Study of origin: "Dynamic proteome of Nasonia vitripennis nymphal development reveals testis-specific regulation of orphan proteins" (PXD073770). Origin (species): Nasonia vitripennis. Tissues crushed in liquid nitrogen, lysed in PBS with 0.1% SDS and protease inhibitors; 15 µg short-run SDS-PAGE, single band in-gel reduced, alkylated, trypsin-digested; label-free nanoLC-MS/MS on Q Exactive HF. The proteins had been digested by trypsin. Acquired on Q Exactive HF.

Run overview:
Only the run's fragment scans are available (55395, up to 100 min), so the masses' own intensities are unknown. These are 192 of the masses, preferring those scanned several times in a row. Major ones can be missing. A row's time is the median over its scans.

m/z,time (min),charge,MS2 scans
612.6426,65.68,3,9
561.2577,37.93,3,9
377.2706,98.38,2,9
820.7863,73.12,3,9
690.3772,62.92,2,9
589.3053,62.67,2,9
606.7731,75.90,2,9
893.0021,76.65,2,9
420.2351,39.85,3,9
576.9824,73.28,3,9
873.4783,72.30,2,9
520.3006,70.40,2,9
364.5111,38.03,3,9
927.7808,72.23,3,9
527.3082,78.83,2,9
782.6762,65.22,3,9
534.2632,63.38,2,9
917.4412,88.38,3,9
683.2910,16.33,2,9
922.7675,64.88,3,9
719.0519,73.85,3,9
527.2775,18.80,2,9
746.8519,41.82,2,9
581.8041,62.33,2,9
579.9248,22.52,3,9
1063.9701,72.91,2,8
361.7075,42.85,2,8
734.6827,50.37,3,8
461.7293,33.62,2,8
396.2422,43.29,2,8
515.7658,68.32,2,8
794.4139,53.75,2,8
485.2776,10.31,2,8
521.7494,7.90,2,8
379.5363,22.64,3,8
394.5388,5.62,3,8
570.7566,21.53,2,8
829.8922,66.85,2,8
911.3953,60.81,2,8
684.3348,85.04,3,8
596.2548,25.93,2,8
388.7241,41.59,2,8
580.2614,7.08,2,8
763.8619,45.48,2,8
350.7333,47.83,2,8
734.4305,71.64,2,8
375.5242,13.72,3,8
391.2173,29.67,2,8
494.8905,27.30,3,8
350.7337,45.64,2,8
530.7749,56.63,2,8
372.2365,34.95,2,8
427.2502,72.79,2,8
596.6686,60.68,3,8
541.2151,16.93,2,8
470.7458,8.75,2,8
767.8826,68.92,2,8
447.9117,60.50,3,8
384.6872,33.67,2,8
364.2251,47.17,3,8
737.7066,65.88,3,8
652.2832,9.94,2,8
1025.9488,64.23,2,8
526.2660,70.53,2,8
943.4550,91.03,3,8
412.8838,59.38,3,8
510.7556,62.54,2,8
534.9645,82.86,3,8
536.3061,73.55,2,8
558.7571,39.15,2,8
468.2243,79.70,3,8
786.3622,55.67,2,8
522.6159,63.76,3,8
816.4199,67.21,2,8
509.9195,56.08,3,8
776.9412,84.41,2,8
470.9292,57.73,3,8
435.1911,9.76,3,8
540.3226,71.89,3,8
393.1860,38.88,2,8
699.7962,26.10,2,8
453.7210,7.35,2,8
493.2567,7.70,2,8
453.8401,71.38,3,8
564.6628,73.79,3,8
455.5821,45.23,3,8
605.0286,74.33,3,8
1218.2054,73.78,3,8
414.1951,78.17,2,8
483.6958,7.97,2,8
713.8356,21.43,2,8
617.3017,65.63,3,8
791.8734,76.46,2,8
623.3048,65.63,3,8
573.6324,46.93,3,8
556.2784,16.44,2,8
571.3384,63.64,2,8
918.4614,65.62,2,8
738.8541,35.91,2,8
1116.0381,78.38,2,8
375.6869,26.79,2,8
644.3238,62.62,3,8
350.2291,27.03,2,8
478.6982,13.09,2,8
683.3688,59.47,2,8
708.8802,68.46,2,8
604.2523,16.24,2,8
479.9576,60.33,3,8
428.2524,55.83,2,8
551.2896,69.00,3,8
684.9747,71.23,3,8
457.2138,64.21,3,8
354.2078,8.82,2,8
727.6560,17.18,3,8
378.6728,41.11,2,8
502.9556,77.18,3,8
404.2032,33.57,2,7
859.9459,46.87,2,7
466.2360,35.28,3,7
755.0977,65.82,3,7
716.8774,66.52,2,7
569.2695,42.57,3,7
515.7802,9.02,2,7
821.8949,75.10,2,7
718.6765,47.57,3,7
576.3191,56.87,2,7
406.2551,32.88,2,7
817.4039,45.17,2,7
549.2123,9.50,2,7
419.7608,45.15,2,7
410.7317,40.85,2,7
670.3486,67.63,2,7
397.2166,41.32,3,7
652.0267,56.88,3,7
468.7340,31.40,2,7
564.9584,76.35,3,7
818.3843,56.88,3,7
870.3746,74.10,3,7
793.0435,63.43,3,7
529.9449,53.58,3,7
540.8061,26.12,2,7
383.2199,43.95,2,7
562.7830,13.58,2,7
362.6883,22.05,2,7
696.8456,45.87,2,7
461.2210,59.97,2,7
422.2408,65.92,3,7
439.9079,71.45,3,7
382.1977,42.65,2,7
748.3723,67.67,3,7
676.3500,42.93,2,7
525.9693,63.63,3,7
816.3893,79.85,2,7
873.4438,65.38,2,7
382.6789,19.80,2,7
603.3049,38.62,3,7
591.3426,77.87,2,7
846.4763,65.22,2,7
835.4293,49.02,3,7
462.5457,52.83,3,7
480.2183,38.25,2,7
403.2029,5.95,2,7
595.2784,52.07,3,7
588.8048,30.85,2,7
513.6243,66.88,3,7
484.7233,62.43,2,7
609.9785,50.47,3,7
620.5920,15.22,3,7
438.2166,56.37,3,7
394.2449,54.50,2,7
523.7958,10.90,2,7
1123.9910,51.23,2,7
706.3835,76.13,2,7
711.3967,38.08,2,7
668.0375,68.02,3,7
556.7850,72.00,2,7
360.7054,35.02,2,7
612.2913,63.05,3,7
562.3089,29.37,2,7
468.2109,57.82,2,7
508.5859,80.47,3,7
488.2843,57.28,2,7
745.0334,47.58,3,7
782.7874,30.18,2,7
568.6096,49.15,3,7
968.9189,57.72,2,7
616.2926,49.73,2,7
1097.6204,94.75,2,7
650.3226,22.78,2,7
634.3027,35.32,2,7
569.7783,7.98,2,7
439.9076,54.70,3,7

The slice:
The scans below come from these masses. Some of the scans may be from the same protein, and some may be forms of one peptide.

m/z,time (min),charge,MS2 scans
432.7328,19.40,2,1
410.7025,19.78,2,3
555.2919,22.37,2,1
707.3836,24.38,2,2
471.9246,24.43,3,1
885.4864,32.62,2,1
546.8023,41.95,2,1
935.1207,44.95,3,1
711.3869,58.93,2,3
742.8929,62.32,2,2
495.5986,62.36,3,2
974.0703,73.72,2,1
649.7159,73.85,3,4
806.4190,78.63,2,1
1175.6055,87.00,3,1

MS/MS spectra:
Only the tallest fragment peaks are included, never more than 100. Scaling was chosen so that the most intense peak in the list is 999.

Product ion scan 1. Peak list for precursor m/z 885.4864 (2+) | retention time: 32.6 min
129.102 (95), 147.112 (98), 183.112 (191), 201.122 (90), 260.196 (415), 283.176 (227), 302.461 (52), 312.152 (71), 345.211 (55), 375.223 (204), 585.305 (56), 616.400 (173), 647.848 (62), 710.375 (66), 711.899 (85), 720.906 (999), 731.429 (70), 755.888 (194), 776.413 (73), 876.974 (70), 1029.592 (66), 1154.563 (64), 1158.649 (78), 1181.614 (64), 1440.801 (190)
Assignments: 147.112 y1 +K, 260.196 y2 +I, 375.223 y3 +D, 616.400 y5 +LK, 731.429 y6 +D, 1029.592 y9 +QAV, 1440.801 y13, 720.906 y13²⁺, 201.122 b2 +VT, 1154.563 b11, 755.888 b14²⁺ +LKD, 129.102 y1-H2O, 711.899 y13-H2O²⁺, 776.413 y14-H2O²⁺, 183.112 b2-H2O, 312.152 b3-H2O, 876.974 precursor-NH3²⁺, 283.176 int PGK
Candidate peptides: {"VTEPGKEQAVDLKDIK": 0.99}

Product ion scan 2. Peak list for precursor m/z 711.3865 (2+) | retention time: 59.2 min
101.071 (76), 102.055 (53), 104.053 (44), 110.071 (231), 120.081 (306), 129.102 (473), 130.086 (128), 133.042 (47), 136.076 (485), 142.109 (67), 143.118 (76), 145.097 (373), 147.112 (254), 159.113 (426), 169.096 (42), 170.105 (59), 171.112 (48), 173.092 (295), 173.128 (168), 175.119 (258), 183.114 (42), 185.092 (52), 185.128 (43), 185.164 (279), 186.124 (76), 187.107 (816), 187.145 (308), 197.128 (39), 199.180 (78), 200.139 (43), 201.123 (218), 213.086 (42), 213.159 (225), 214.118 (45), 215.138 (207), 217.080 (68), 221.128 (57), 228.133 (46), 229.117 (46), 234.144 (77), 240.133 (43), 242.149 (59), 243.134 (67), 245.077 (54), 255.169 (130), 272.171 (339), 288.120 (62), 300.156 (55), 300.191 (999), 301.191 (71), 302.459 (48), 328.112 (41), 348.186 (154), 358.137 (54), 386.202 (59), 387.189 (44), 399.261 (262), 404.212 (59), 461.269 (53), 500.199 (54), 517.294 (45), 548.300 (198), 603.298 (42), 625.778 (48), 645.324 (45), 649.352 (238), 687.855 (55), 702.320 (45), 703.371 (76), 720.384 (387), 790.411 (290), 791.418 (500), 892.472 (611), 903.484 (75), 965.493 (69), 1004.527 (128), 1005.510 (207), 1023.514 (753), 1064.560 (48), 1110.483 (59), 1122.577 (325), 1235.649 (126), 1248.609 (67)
Assignments: 147.112 y1 +K, 234.144 y2 +S, 348.186 y3 +N, 461.269 y4 +L, 548.300 y5 +S, 649.352 y6 +T, 720.384 y7 +A, 791.418 y8 +A, 892.472 y9 +T, 1023.514 y10 +M, 1122.577 y11 +V, 1235.649 y12 +L, 187.107 b2 +SV, 300.191 b3 +L, 399.261 b4 +V, 129.102 y1-H2O, 130.086 y1-NH3, 703.371 y7-NH3, 1005.510 y10-H2O, 169.096 b2-H2O, 159.113 a2, 145.097 int TA-CO, 173.092 int TA, 173.128 int SL-CO, 183.114 int SL-H2O, 185.164 int VL-CO, 200.139 int LN-CO, 201.123 int SL, 213.159 int VL, 228.133 int LN, 104.053 immonium M
Candidate peptides: {"SVLVMTAATSLNSK": 0.99}

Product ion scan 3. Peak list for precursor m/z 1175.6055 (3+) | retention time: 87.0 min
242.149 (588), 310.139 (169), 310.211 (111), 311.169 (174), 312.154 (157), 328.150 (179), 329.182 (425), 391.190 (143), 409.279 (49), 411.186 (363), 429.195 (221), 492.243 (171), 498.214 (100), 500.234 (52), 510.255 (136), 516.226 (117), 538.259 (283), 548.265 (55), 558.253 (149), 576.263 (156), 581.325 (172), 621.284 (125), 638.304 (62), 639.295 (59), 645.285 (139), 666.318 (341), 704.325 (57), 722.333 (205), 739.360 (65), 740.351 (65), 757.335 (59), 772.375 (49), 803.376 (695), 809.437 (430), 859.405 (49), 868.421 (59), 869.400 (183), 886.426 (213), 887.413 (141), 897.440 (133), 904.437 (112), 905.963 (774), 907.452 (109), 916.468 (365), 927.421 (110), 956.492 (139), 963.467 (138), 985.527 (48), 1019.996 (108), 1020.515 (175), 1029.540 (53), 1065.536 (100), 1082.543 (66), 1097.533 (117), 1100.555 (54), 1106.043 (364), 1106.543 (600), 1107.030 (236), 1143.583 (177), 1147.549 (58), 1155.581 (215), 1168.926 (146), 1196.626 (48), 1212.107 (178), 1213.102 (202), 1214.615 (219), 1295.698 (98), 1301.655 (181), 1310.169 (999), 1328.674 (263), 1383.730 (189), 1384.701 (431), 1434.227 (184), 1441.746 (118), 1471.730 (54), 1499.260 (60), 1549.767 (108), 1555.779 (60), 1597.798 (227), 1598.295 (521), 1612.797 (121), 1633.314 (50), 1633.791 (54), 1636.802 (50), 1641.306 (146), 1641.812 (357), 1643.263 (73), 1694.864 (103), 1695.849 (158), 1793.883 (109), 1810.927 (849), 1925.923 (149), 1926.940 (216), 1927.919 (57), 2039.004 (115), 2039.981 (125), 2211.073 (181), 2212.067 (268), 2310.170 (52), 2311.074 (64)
Assignments: 391.190 y3 +TDR, 538.259 y4 +F, 666.318 y5 +Q, 803.376 y6 +H, 916.468 y7 +I, 1029.540 y8 +I, 1143.583 y9 +N, 1214.615 y10 +A, 1328.674 y11 +N, 1441.746 y12 +L, 1555.779 y13 +N, 1612.797 y14 +G, 1810.927 y16 +PT, 905.963 y16²⁺, 1925.923 y17 +D, 963.467 y17²⁺, 2039.004 y18 +I, 1019.996 y18²⁺, 2211.073 y20 +GD, 1106.043 y20²⁺, 2310.170 y21 +V, 1155.581 y21²⁺, 1212.107 y22²⁺ +L, 1310.169 y24²⁺ +PV, 1383.730 y25²⁺ +F, 1434.227 y26²⁺ +T, 1597.798 y29²⁺ +PTE, 1065.536 y29³⁺, 1641.306 y30²⁺ +S, 242.149 b2 +QL, 329.182 b3 +S, 904.437 b8, 1100.555 b10 +PV, 1793.883 y16-NH3, 897.440 y16-NH3²⁺, 1097.533 y20-NH3²⁺, 1301.655 y24-NH3²⁺, 311.169 b3-H2O, 312.154 b3-NH3, 510.255 b5-NH3, 638.304 b6-H2O, 639.295 b6-NH3, 739.360 b7-H2O, 740.351 b7-NH3, 886.426 b8-H2O, 887.413 b8-NH3, 1082.543 b10-H2O, 1196.626 b11-NH3, 1295.698 b12-NH3, 1694.864 b16-H2O, 1695.849 b16-NH3, 1168.926 precursor-H2O³⁺, 310.139 int PTE-H2O, 310.211 int PVL, 328.150 int PTE, 409.279 int PVLV, 429.195 int PTET, 576.263 int PTETF, 581.325 int PVLVGD, 1106.543 y20²⁺+i, 1598.295 y29²⁺+i, 1641.812 y30²⁺+i, 1926.940 y17+i, 2212.067 y20+i
Candidate peptides: {"QLSPTETFPVLVGDIDPTGNLNANIIHQFTDR via the M+2 peak": 0.99}

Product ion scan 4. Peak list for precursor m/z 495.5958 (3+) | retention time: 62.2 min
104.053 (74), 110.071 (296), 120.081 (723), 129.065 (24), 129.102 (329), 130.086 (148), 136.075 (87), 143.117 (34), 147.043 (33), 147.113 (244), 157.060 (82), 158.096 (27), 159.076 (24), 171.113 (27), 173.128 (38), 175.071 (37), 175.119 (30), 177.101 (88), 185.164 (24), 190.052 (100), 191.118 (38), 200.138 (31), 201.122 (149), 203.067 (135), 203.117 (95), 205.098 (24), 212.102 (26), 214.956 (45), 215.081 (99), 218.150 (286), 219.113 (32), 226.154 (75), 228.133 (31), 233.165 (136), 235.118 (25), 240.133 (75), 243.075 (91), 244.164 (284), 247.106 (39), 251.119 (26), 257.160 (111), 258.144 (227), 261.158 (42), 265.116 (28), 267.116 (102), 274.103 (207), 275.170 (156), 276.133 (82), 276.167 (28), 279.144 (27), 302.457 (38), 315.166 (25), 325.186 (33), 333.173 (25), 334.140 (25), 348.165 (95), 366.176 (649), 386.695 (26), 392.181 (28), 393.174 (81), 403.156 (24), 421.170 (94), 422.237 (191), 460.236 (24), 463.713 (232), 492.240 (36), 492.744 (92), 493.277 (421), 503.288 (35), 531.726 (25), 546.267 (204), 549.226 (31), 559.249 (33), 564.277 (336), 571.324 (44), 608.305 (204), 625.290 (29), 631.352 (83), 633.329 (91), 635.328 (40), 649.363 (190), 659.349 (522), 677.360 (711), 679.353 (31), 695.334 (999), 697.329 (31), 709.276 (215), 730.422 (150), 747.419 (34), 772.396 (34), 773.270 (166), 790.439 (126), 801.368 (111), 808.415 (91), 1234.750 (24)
Assignments: 147.113 y1 +K, 275.170 y2 +Q, 422.237 y3 +F, 493.277 y4 +A, 608.305 y5 +D, 695.334 y6 +S, 348.165 y6²⁺, 808.415 y7 +I, 366.176 b3 +DIH, 564.277 b5 +PT, 677.360 b6 +L, 790.439 b7 +I, 129.102 y1-H2O, 130.086 y1-NH3, 257.160 y2-H2O, 258.144 y2-NH3, 546.267 b5-H2O, 659.349 b6-H2O, 201.122 a2, 649.363 a6, 175.071 int SD-CO, 191.118 int AF-CO, 203.067 int SD, 219.113 int AF, 235.118 int HP, 274.103 int SDA, 276.133 int FQ, 334.140 int DAF, 421.170 int SDAF, 110.071 immonium H, 120.081 immonium F
Candidate peptides: {"DIHPTLISDAFQK": 0.99}

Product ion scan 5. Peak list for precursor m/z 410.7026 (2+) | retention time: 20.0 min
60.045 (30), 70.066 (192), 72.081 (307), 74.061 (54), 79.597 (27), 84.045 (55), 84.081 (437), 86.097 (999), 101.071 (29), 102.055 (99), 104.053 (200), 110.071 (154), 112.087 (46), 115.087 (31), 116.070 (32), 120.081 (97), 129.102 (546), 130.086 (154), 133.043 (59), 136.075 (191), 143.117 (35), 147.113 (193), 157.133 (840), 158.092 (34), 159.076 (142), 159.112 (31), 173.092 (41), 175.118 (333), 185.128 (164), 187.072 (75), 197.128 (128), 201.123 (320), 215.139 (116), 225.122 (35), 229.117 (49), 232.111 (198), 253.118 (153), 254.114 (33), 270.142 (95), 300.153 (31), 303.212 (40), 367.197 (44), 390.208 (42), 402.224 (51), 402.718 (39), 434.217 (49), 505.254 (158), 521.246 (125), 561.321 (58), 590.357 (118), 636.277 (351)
Assignments: 175.118 y1 +R, 390.208 y3 +TN, 521.246 y4 +M, 636.277 y5 +D, 185.128 b2 +AI, 300.153 b3 +D, 158.092 y1-NH3, 157.133 a2, 74.061 immonium T, 86.097 immonium L/I, 104.053 immonium M, 112.087 immonium R-NH3
Candidate peptides: {"AIDMTNR": 0.95}

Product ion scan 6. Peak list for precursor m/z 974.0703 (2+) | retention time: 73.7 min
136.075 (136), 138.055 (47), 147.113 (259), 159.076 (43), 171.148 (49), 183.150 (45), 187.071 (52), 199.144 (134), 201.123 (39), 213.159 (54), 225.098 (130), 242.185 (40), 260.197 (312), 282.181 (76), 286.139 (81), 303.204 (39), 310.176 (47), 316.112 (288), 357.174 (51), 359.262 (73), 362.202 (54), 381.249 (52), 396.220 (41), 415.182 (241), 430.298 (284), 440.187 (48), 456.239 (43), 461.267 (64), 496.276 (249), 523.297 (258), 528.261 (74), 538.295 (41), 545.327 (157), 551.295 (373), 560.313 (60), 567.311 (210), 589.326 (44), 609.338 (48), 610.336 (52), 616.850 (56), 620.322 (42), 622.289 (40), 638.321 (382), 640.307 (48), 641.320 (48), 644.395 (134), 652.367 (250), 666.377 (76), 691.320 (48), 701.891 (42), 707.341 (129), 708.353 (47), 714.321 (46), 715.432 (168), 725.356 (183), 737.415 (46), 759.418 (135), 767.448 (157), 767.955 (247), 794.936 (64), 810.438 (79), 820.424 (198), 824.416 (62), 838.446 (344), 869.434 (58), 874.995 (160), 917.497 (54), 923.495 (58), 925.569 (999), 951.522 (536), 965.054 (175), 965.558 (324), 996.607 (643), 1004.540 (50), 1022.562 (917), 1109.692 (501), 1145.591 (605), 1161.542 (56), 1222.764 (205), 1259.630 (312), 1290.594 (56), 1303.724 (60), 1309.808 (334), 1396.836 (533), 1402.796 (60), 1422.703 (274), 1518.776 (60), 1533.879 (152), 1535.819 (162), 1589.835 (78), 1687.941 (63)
Assignments: 147.113 y1 +K, 260.197 y2 +L, 359.262 y3 +V, 430.298 y4 +A, 545.327 y5 +D, 644.395 y6 +V, 715.432 y7 +A, 925.569 y9 +PI, 996.607 y10 +A, 1109.692 y11 +L, 1222.764 y12 +L, 1309.808 y13 +S, 1396.836 y14 +S, 1533.879 y15 +H, 767.448 y15²⁺, 874.995 y17²⁺ +SQ, 199.144 b2 +VV, 551.295 b5 +SQH, 638.321 b6 +S, 725.356 b7 +S, 838.446 b8 +L, 951.522 b9 +L, 1022.562 b10 +A, 560.313 b11²⁺ +P, 616.850 b12²⁺ +I, 1303.724 b13 +A, 652.367 b13²⁺, 1402.796 b14 +V, 759.418 b15²⁺ +D, 794.936 b16²⁺ +A, 1687.941 b17 +V, 242.185 y2-H2O, 396.220 b4-H2O, 620.322 b6-H2O, 707.341 b7-H2O, 820.424 b8-H2O, 1004.540 b10-H2O, 171.148 a2, 523.297 a5, 810.438 a8, 965.054 precursor-H2O²⁺, 965.558 precursor-NH3²⁺, 159.076 int DA-CO, 187.071 int DA, 201.123 int SL, 213.159 int VL, 225.098 int HS, 282.181 int LAP, 286.139 int AVD, 357.174 int AVDA, 381.249 int PIAV, 440.187 int SQHS, 496.276 int PIAVD, 567.311 int PIAVDA, 767.955 y15²⁺+i
Candidate peptides: {"VVSQHSSLLAPIAVDAVLK": 0.99}

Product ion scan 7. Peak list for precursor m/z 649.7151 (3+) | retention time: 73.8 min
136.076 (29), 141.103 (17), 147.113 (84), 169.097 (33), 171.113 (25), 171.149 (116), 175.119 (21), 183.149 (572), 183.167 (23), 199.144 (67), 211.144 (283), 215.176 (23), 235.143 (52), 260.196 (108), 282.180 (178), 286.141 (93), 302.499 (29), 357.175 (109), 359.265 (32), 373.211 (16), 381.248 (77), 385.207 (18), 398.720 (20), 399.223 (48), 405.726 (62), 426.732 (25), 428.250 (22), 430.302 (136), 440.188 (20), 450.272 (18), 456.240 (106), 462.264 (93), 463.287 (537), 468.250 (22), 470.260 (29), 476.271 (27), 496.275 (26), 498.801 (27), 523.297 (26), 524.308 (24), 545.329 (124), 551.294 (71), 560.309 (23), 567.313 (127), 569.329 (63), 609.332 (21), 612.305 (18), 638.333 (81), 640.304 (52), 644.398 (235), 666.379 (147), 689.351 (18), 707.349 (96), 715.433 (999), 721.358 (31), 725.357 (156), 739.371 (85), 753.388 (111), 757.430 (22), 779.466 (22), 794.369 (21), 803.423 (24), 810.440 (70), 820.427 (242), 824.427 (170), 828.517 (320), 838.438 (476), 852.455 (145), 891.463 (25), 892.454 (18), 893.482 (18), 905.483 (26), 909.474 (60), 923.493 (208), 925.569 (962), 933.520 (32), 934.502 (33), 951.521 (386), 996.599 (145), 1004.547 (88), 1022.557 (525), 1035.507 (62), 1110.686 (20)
The same neutral mass as scan 6, at another charge and at about the same time. Recurring here: scan 6's y2, y3, y4, y5, y6, y7, y9 and y10.
Assignments: 147.113 y1 +K, 260.196 y2 +L, 359.265 y3 +V, 430.302 y4 +A, 545.329 y5 +D, 644.398 y6 +V, 715.433 y7 +A, 828.517 y8 +I, 925.569 y9 +P, 463.287 y9²⁺, 996.599 y10 +A, 498.801 y10²⁺, 199.144 b2 +VV, 551.294 b5 +SQH, 638.333 b6 +S, 725.357 b7 +S, 838.438 b8 +L, 951.521 b9 +L, 476.271 b9²⁺, 1022.557 b10 +A, 560.309 b11²⁺ +P, 707.349 b7-H2O, 820.427 b8-H2O, 933.520 b9-H2O, 934.502 b9-NH3, 1004.547 b10-H2O, 171.149 a2, 523.297 a5, 810.440 a8, 141.103 int AP-CO, 169.097 int AP, 171.113 int AV, 183.149 int PI-CO, 211.144 int PI, 282.180 int LAP, 286.141 int AVD, 357.175 int AVDA, 381.248 int PIAV, 385.207 int VDAV, 399.223 int IAVD, 440.188 int SQHS, 496.275 int PIAVD, 567.313 int PIAVDA
Candidate peptides: {"VVSQHSSLLAPIAVDAVLK": 0.99}

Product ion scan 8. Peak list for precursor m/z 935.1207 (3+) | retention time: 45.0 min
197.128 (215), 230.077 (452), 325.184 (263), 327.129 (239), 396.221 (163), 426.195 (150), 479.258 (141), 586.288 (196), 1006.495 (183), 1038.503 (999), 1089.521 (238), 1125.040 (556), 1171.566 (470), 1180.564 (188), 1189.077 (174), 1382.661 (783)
Assignments: 1171.566 y10, 586.288 y10²⁺, 1382.661 y12 +PN, 1038.503 y19²⁺, 230.077 b2 +DN, 327.129 b3 +P, 426.195 b4 +V, 1006.495 y19-CH4SO²⁺, 197.128 int PV, 325.184 int PVQ, 396.221 int PVQA
Candidate peptides: {"DNPVQATPAGPEELPNPGTM(ox)EDLHKK via the M+2 peak": 0.50, "DNPVQATPAGPEELPNP(ox)GTMEDLHKK via the M+2 peak": 0.10}
Same sequence; the site is what is uncertain.

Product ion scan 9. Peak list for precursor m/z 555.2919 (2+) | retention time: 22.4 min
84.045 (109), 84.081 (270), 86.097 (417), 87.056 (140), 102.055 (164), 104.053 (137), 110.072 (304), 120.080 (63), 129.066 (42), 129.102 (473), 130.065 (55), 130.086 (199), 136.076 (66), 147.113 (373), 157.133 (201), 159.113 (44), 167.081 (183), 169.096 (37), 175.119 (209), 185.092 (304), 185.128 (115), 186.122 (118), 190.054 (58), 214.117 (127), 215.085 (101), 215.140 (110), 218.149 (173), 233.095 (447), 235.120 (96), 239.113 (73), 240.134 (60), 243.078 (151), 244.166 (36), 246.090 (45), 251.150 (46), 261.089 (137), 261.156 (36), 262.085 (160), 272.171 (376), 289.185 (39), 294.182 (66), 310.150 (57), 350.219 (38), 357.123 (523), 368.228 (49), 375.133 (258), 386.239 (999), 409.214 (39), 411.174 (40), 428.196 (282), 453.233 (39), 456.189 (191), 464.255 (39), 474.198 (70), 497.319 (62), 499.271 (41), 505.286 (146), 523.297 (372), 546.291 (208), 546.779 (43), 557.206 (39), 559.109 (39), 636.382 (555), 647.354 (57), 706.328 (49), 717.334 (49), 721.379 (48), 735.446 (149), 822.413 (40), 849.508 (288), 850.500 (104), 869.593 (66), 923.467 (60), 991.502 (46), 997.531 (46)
Assignments: 147.113 y1 +K, 218.149 y2 +A, 289.185 y3 +A, 386.239 y4 +P, 523.297 y5 +H, 636.382 y6 +I, 735.446 y7 +V, 368.228 y7²⁺, 261.089 b2 +EM, 375.133 b3 +N, 474.198 b4 +V, 129.102 y1-H2O, 130.086 y1-NH3, 243.078 b2-H2O, 357.123 b3-H2O, 456.189 b4-H2O, 706.328 b6-H2O, 102.055 a1, 233.095 a2, 546.291 precursor-H2O²⁺, 546.779 precursor-NH3²⁺, 169.096 int PA, 186.122 int NV-CO, 214.117 int NV, 235.120 int HP, 240.134 int PAA, 246.090 int MN, 251.150 int IH, 350.219 int VIH, 84.045 immonium E-H2O, 84.081 immonium K-NH3, 86.097 immonium L/I, 87.056 immonium N, 104.053 immonium M, 110.072 immonium H
Candidate peptides: {"EMNVIHPAAK": 0.99}

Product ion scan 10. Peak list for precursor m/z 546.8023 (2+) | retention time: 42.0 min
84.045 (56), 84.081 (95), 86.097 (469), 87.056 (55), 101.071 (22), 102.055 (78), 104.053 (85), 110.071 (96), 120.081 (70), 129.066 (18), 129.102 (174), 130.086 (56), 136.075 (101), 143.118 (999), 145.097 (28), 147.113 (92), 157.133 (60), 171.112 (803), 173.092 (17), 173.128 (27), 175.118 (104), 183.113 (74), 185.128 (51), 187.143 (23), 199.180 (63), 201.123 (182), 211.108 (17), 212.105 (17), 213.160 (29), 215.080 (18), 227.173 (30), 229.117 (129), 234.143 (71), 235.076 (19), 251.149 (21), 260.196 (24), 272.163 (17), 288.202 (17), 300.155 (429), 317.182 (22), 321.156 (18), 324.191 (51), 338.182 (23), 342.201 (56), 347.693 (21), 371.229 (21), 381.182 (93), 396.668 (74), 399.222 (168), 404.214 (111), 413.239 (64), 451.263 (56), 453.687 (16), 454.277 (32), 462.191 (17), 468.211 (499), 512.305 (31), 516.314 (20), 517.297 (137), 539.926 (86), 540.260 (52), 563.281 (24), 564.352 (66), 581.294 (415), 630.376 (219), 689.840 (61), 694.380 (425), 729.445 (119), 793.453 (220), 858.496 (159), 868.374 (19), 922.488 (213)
Assignments: 147.113 y1 +K, 234.143 y2 +S, 381.182 y3 +M(ox), 468.211 y4 +S, 581.294 y5 +I, 694.380 y6 +L, 347.693 y6²⁺, 793.453 y7 +V, 922.488 y8 +E, 171.112 b2 +AV, 300.155 b3 +E, 399.222 b4 +V, 512.305 b5 +L, 129.102 y1-H2O, 130.086 y1-NH3, 317.182 y3-CH4SO, 404.214 y4-CH4SO, 517.297 y5-CH4SO, 563.281 y5-H2O, 630.376 y6-CH4SO, 729.445 y7-CH4SO, 858.496 y8-CH4SO, 143.118 a2, 272.163 a3, 371.229 a4, 173.128 int IS-CO, 183.113 int IS-H2O, 199.180 int LI-CO, 201.123 int IS, 211.108 int VE-H2O, 213.160 int VL, 227.173 int LI, 229.117 int VE, 235.076 int SM(ox), 324.191 int EVL-H2O, 342.201 int EVL, 84.045 immonium E-H2O, 84.081 immonium K-NH3, 86.097 immonium L/I, 102.055 immonium E, 104.053 immonium M
Candidate peptides: {"AVEVLISM(ox)SK": 0.99}

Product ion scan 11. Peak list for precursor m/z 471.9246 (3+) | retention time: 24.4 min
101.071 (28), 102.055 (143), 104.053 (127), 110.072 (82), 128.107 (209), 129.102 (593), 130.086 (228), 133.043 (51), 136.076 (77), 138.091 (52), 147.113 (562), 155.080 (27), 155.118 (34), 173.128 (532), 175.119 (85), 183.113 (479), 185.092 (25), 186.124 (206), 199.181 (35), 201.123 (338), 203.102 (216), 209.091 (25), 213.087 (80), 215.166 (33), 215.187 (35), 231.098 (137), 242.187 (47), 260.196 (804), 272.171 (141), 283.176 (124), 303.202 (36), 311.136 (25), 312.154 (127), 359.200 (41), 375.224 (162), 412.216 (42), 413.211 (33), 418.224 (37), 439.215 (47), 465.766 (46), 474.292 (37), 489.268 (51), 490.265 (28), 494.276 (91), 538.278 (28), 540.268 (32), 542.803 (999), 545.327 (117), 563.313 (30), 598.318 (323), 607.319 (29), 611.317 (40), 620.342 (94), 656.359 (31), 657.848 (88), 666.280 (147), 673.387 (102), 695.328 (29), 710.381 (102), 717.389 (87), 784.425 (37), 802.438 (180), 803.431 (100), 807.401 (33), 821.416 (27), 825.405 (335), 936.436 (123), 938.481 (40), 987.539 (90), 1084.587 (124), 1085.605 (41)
Against scan 1, the neutral mass is about 356.21 Da lighter. Recurring here: that scan's b2, y1, y2 and y3. Shifted by that mass, divided by the ion's charge: scan 1's y9 to 673.387 (y6 here), y13²⁺ to 542.803 (y10²⁺ here).
Assignments: 147.113 y1 +K, 260.196 y2 +L, 375.224 y3 +D, 474.292 y4 +V, 545.327 y5 +A, 673.387 y6 +Q, 465.766 y8²⁺ +KE, 987.539 y9 +G, 494.276 y9²⁺, 542.803 y10²⁺ +P, 607.319 y11²⁺ +E, 657.848 y12²⁺ +T, 201.123 b2 +VT, 129.102 y1-H2O, 130.086 y1-NH3, 242.187 y2-H2O, 656.359 y6-NH3, 784.425 y7-H2O, 598.318 y11-H2O²⁺, 183.113 b2-H2O, 312.154 b3-H2O, 173.128 a2, 155.080 int PG, 186.124 int GK, 203.102 int TE-CO, 213.087 int TE-H2O, 231.098 int TE, 283.176 int PGK, 412.216 int EPGK, 611.317 int PGKEQA, 101.071 immonium Q, 102.055 immonium E
Candidate peptides: {"VTEPGKEQAVDLK": 0.99}

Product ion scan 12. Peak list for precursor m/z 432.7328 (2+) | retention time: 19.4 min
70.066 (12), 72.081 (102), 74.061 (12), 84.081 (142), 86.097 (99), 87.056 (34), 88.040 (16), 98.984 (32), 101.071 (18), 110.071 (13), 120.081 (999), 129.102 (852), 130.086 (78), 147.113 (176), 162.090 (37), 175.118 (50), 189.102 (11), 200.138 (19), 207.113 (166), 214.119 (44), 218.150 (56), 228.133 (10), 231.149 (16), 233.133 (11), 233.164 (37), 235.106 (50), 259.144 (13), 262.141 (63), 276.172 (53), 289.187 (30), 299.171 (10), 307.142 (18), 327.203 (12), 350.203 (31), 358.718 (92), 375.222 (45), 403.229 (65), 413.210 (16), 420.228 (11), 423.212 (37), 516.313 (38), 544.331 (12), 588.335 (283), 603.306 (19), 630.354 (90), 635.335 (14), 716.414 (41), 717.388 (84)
Assignments: 147.113 y1 +K, 218.150 y2 +A, 289.187 y3 +A, 403.229 y4 +N, 516.313 y5 +I, 630.354 y6 +N, 717.388 y7 +S, 235.106 b2 +FS, 129.102 y1-H2O, 130.086 y1-NH3, 200.138 y2-H2O, 207.113 a2, 228.133 int NI, 299.171 int INA, 84.081 immonium K-NH3, 86.097 immonium L/I, 87.056 immonium N, 120.081 immonium F
Candidate peptides: {"FSNINAAK": 0.99}

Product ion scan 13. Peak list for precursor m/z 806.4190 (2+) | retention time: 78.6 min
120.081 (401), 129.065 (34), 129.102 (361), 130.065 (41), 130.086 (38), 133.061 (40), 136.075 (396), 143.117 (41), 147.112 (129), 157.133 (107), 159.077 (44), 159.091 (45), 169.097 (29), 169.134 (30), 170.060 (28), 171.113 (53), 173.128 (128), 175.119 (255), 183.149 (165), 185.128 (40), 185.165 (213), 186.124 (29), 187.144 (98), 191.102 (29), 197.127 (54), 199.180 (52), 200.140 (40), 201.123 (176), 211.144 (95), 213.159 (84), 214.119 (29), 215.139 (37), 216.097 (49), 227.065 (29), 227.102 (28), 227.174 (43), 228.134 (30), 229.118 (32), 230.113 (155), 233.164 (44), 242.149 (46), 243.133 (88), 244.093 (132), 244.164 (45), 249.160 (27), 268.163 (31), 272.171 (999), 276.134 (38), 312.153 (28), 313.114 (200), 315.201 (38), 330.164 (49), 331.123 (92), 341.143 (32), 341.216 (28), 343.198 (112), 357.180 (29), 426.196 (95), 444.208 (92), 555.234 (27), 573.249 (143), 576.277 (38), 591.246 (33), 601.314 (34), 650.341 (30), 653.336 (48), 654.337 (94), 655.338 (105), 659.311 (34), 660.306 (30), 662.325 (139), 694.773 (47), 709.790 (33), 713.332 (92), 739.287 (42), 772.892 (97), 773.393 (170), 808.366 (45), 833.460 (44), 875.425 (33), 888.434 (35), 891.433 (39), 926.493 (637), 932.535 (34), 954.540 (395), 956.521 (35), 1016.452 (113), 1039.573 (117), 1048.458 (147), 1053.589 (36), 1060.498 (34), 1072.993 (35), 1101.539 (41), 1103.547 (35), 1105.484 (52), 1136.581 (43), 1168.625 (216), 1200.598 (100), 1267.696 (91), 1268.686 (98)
Assignments: 175.119 y1 +R, 272.171 y2 +P, 926.493 y8, 1039.573 y9 +I, 1168.625 y10 +E, 244.093 b2 +DQ, 331.123 b3 +S, 444.208 b4 +L, 573.249 b5 +E, 227.065 b2-NH3, 313.114 b3-H2O, 426.196 b4-H2O, 555.234 b5-H2O, 216.097 a2, 312.153 int SLE-H2O, 330.164 int SLE
Candidate peptides: {"DQSLEIPVETLDPR": 0.99}

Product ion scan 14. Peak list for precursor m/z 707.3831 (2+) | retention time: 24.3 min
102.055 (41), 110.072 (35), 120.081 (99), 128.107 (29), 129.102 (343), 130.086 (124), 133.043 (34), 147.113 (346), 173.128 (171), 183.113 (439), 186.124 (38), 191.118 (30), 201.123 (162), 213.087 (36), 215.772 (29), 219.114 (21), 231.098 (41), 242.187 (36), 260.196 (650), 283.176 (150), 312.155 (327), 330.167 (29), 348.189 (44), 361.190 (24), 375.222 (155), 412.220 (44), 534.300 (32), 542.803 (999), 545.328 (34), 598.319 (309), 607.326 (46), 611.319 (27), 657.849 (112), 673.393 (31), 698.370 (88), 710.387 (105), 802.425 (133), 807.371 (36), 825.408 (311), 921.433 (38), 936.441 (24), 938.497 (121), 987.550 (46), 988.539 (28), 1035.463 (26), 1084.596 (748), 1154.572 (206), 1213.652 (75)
The same neutral mass as scan 11, in a different charge state and at about the same time. Recurring here: that scan's y2, y3, y5, y6, y9, y10²⁺, y11²⁺ and y12²⁺.
Assignments: 147.113 y1 +K, 260.196 y2 +L, 375.222 y3 +D, 545.328 y5 +AV, 673.393 y6 +Q, 802.425 y7 +E, 987.550 y9 +GK, 1084.596 y10 +P, 542.803 y10²⁺, 1213.652 y11 +E, 607.326 y11²⁺, 657.849 y12²⁺ +T, 201.123 b2 +VT, 330.167 b3 +E, 1154.572 b11, 129.102 y1-H2O, 130.086 y1-NH3, 242.187 y2-H2O, 534.300 y10-NH3²⁺, 598.319 y11-H2O²⁺, 183.113 b2-H2O, 312.155 b3-H2O, 173.128 a2, 698.370 precursor-H2O²⁺, 186.124 int GK, 213.087 int TE-H2O, 231.098 int TE, 283.176 int PGK, 412.220 int EPGK, 102.055 immonium E
Candidate peptides: {"VTEPGKEQAVDLK": 0.99}

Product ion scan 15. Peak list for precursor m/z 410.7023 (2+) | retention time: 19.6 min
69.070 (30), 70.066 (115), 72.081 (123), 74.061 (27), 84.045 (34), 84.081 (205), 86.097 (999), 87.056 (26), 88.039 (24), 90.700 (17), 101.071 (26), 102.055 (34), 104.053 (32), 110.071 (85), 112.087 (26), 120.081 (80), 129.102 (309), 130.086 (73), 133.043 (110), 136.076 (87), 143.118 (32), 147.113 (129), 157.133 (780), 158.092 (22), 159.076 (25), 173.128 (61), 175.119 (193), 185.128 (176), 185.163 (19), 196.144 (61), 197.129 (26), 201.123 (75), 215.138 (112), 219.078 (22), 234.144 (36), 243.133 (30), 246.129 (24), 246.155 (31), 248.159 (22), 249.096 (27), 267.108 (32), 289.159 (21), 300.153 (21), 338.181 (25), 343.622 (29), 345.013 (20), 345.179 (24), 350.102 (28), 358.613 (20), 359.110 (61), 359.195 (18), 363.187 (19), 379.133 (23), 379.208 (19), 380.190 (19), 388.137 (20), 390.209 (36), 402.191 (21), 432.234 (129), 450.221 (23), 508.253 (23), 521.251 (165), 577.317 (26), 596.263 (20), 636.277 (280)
The same precursor as scan 5 and at about the same time. The peaks in common include scan 5's b2, b3, y1, y3, y4 and y5.
Assignments: 175.119 y1 +R, 289.159 y2 +N, 390.209 y3 +T, 521.251 y4 +M, 636.277 y5 +D, 185.128 b2 +AI, 300.153 b3 +D, 158.092 y1-NH3, 157.133 a2, 402.191 precursor-NH3²⁺, 74.061 immonium T, 86.097 immonium L/I, 87.056 immonium N, 88.039 immonium D, 104.053 immonium M, 112.087 immonium R-NH3
Candidate peptides: {"AIDMTNR": 0.99}

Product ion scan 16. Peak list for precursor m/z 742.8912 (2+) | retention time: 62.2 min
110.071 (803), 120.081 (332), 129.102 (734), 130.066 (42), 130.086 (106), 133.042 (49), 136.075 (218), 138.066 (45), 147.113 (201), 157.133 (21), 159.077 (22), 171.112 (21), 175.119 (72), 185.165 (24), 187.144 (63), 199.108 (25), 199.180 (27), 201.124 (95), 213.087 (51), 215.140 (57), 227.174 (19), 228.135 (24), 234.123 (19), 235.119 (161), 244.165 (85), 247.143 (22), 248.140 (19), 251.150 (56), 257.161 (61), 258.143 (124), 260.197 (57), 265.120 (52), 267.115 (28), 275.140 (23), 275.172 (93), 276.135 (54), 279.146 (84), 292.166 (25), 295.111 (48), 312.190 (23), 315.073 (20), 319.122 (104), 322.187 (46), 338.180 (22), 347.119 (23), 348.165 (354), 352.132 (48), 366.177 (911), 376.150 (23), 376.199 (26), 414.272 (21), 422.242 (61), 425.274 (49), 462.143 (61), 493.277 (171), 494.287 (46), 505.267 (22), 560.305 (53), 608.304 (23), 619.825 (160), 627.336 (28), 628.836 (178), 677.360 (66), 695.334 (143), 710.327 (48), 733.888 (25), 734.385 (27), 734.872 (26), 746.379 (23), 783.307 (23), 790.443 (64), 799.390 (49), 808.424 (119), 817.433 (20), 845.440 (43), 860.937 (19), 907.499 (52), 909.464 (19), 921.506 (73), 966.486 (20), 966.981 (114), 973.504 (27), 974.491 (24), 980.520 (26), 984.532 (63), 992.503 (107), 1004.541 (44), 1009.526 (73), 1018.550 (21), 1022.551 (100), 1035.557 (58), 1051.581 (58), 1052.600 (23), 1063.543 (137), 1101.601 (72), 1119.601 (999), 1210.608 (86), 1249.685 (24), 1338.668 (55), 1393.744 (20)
Same neutral mass as scan 4, in a different charge state and at about the same time. The peaks in common include scan 4's b7, y1, y2, y3, y4, y5, y6 and y7.
Assignments: 147.113 y1 +K, 275.172 y2 +Q, 422.242 y3 +F, 493.277 y4 +A, 608.304 y5 +D, 695.334 y6 +S, 808.424 y7 +I, 921.506 y8 +L, 1022.551 y9 +T, 1119.601 y10 +P, 560.305 y10²⁺, 628.836 y11²⁺ +H, 366.177 b3 +DIH, 677.360 b6 +PTL, 790.443 b7 +I, 992.503 b9 +SD, 1063.543 b10 +A, 1210.608 b11 +F, 1338.668 b12 +Q, 129.102 y1-H2O, 130.086 y1-NH3, 257.161 y2-H2O, 258.143 y2-NH3, 1004.541 y9-H2O, 1101.601 y10-H2O, 619.825 y11-H2O²⁺, 974.491 b9-H2O, 201.124 a2, 338.180 a3, 733.888 precursor-H2O²⁺, 734.385 precursor-NH3²⁺, 171.112 int PT-CO, 187.144 int TL-CO, 199.108 int PT, 199.180 int LI-CO, 215.140 int TL, 227.174 int LI, 235.119 int HP, 248.140 int FQ-CO, 251.150 int IH, 276.135 int FQ, 312.190 int PTL, 425.274 int PTLI, 627.336 int PTLISD, 110.071 immonium H, 120.081 immonium F
Candidate peptides: {"DIHPTLISDAFQK": 0.99}

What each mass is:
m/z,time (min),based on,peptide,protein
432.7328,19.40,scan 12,FSNINAAK,T-complex protein 1 subunit delta (A0A7M7G3I7)
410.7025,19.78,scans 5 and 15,AIDMTNR,T-complex protein 1 subunit delta (A0A7M7G3I7)
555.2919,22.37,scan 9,EMNVIHPAAK,T-complex protein 1 subunit delta (A0A7M7G3I7)
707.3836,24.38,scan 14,VTEPGKEQAVDLK,T-complex protein 1 subunit delta (A0A7M7G3I7)
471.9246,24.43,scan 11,VTEPGKEQAVDLK,T-complex protein 1 subunit delta (A0A7M7G3I7)
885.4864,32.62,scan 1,VTEPGKEQAVDLKDIK,T-complex protein 1 subunit delta (A0A7M7G3I7)
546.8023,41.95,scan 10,AVEVLISM(ox)SK,T-complex protein 1 subunit delta (A0A7M7G3I7)
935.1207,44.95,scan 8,DNPVQATPAGPEELPNPGTM(ox)EDLHKK via the M+2 peak (only a guess),"Mitochondrial import receptor subunit TOM40 homolog 1 (A0A7M7LJZ7), if the peptide is right"
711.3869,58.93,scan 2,SVLVMTAATSLNSK,T-complex protein 1 subunit delta (A0A7M7G3I7)
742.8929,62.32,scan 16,DIHPTLISDAFQK,T-complex protein 1 subunit delta (A0A7M7G3I7)
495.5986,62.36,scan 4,DIHPTLISDAFQK,T-complex protein 1 subunit delta (A0A7M7G3I7)
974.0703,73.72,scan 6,VVSQHSSLLAPIAVDAVLK,T-complex protein 1 subunit delta (A0A7M7G3I7)
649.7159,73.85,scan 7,VVSQHSSLLAPIAVDAVLK,T-complex protein 1 subunit delta (A0A7M7G3I7)
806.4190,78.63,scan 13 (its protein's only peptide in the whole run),DQSLEIPVETLDPR,"28S ribosomal protein S30, mitochondrial (A0A7M7QQU5) (rests on one peptide)"
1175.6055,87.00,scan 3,QLSPTETFPVLVGDIDPTGNLNANIIHQFTDR via the M+2 peak,Mitochondrial import receptor subunit TOM40 homolog 1 (A0A7M7LJZ7)

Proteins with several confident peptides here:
- Scans 1, 2, 4, 5, 6, 7, 9, 10, 11, 12, 14, 15 and 16: 9 peptides of T-complex protein 1 subunit delta (100118805, A0A7M7G3I7). These scans cover residues 25-32, 70-79, 117-129 and 134-199 of its 530 residues.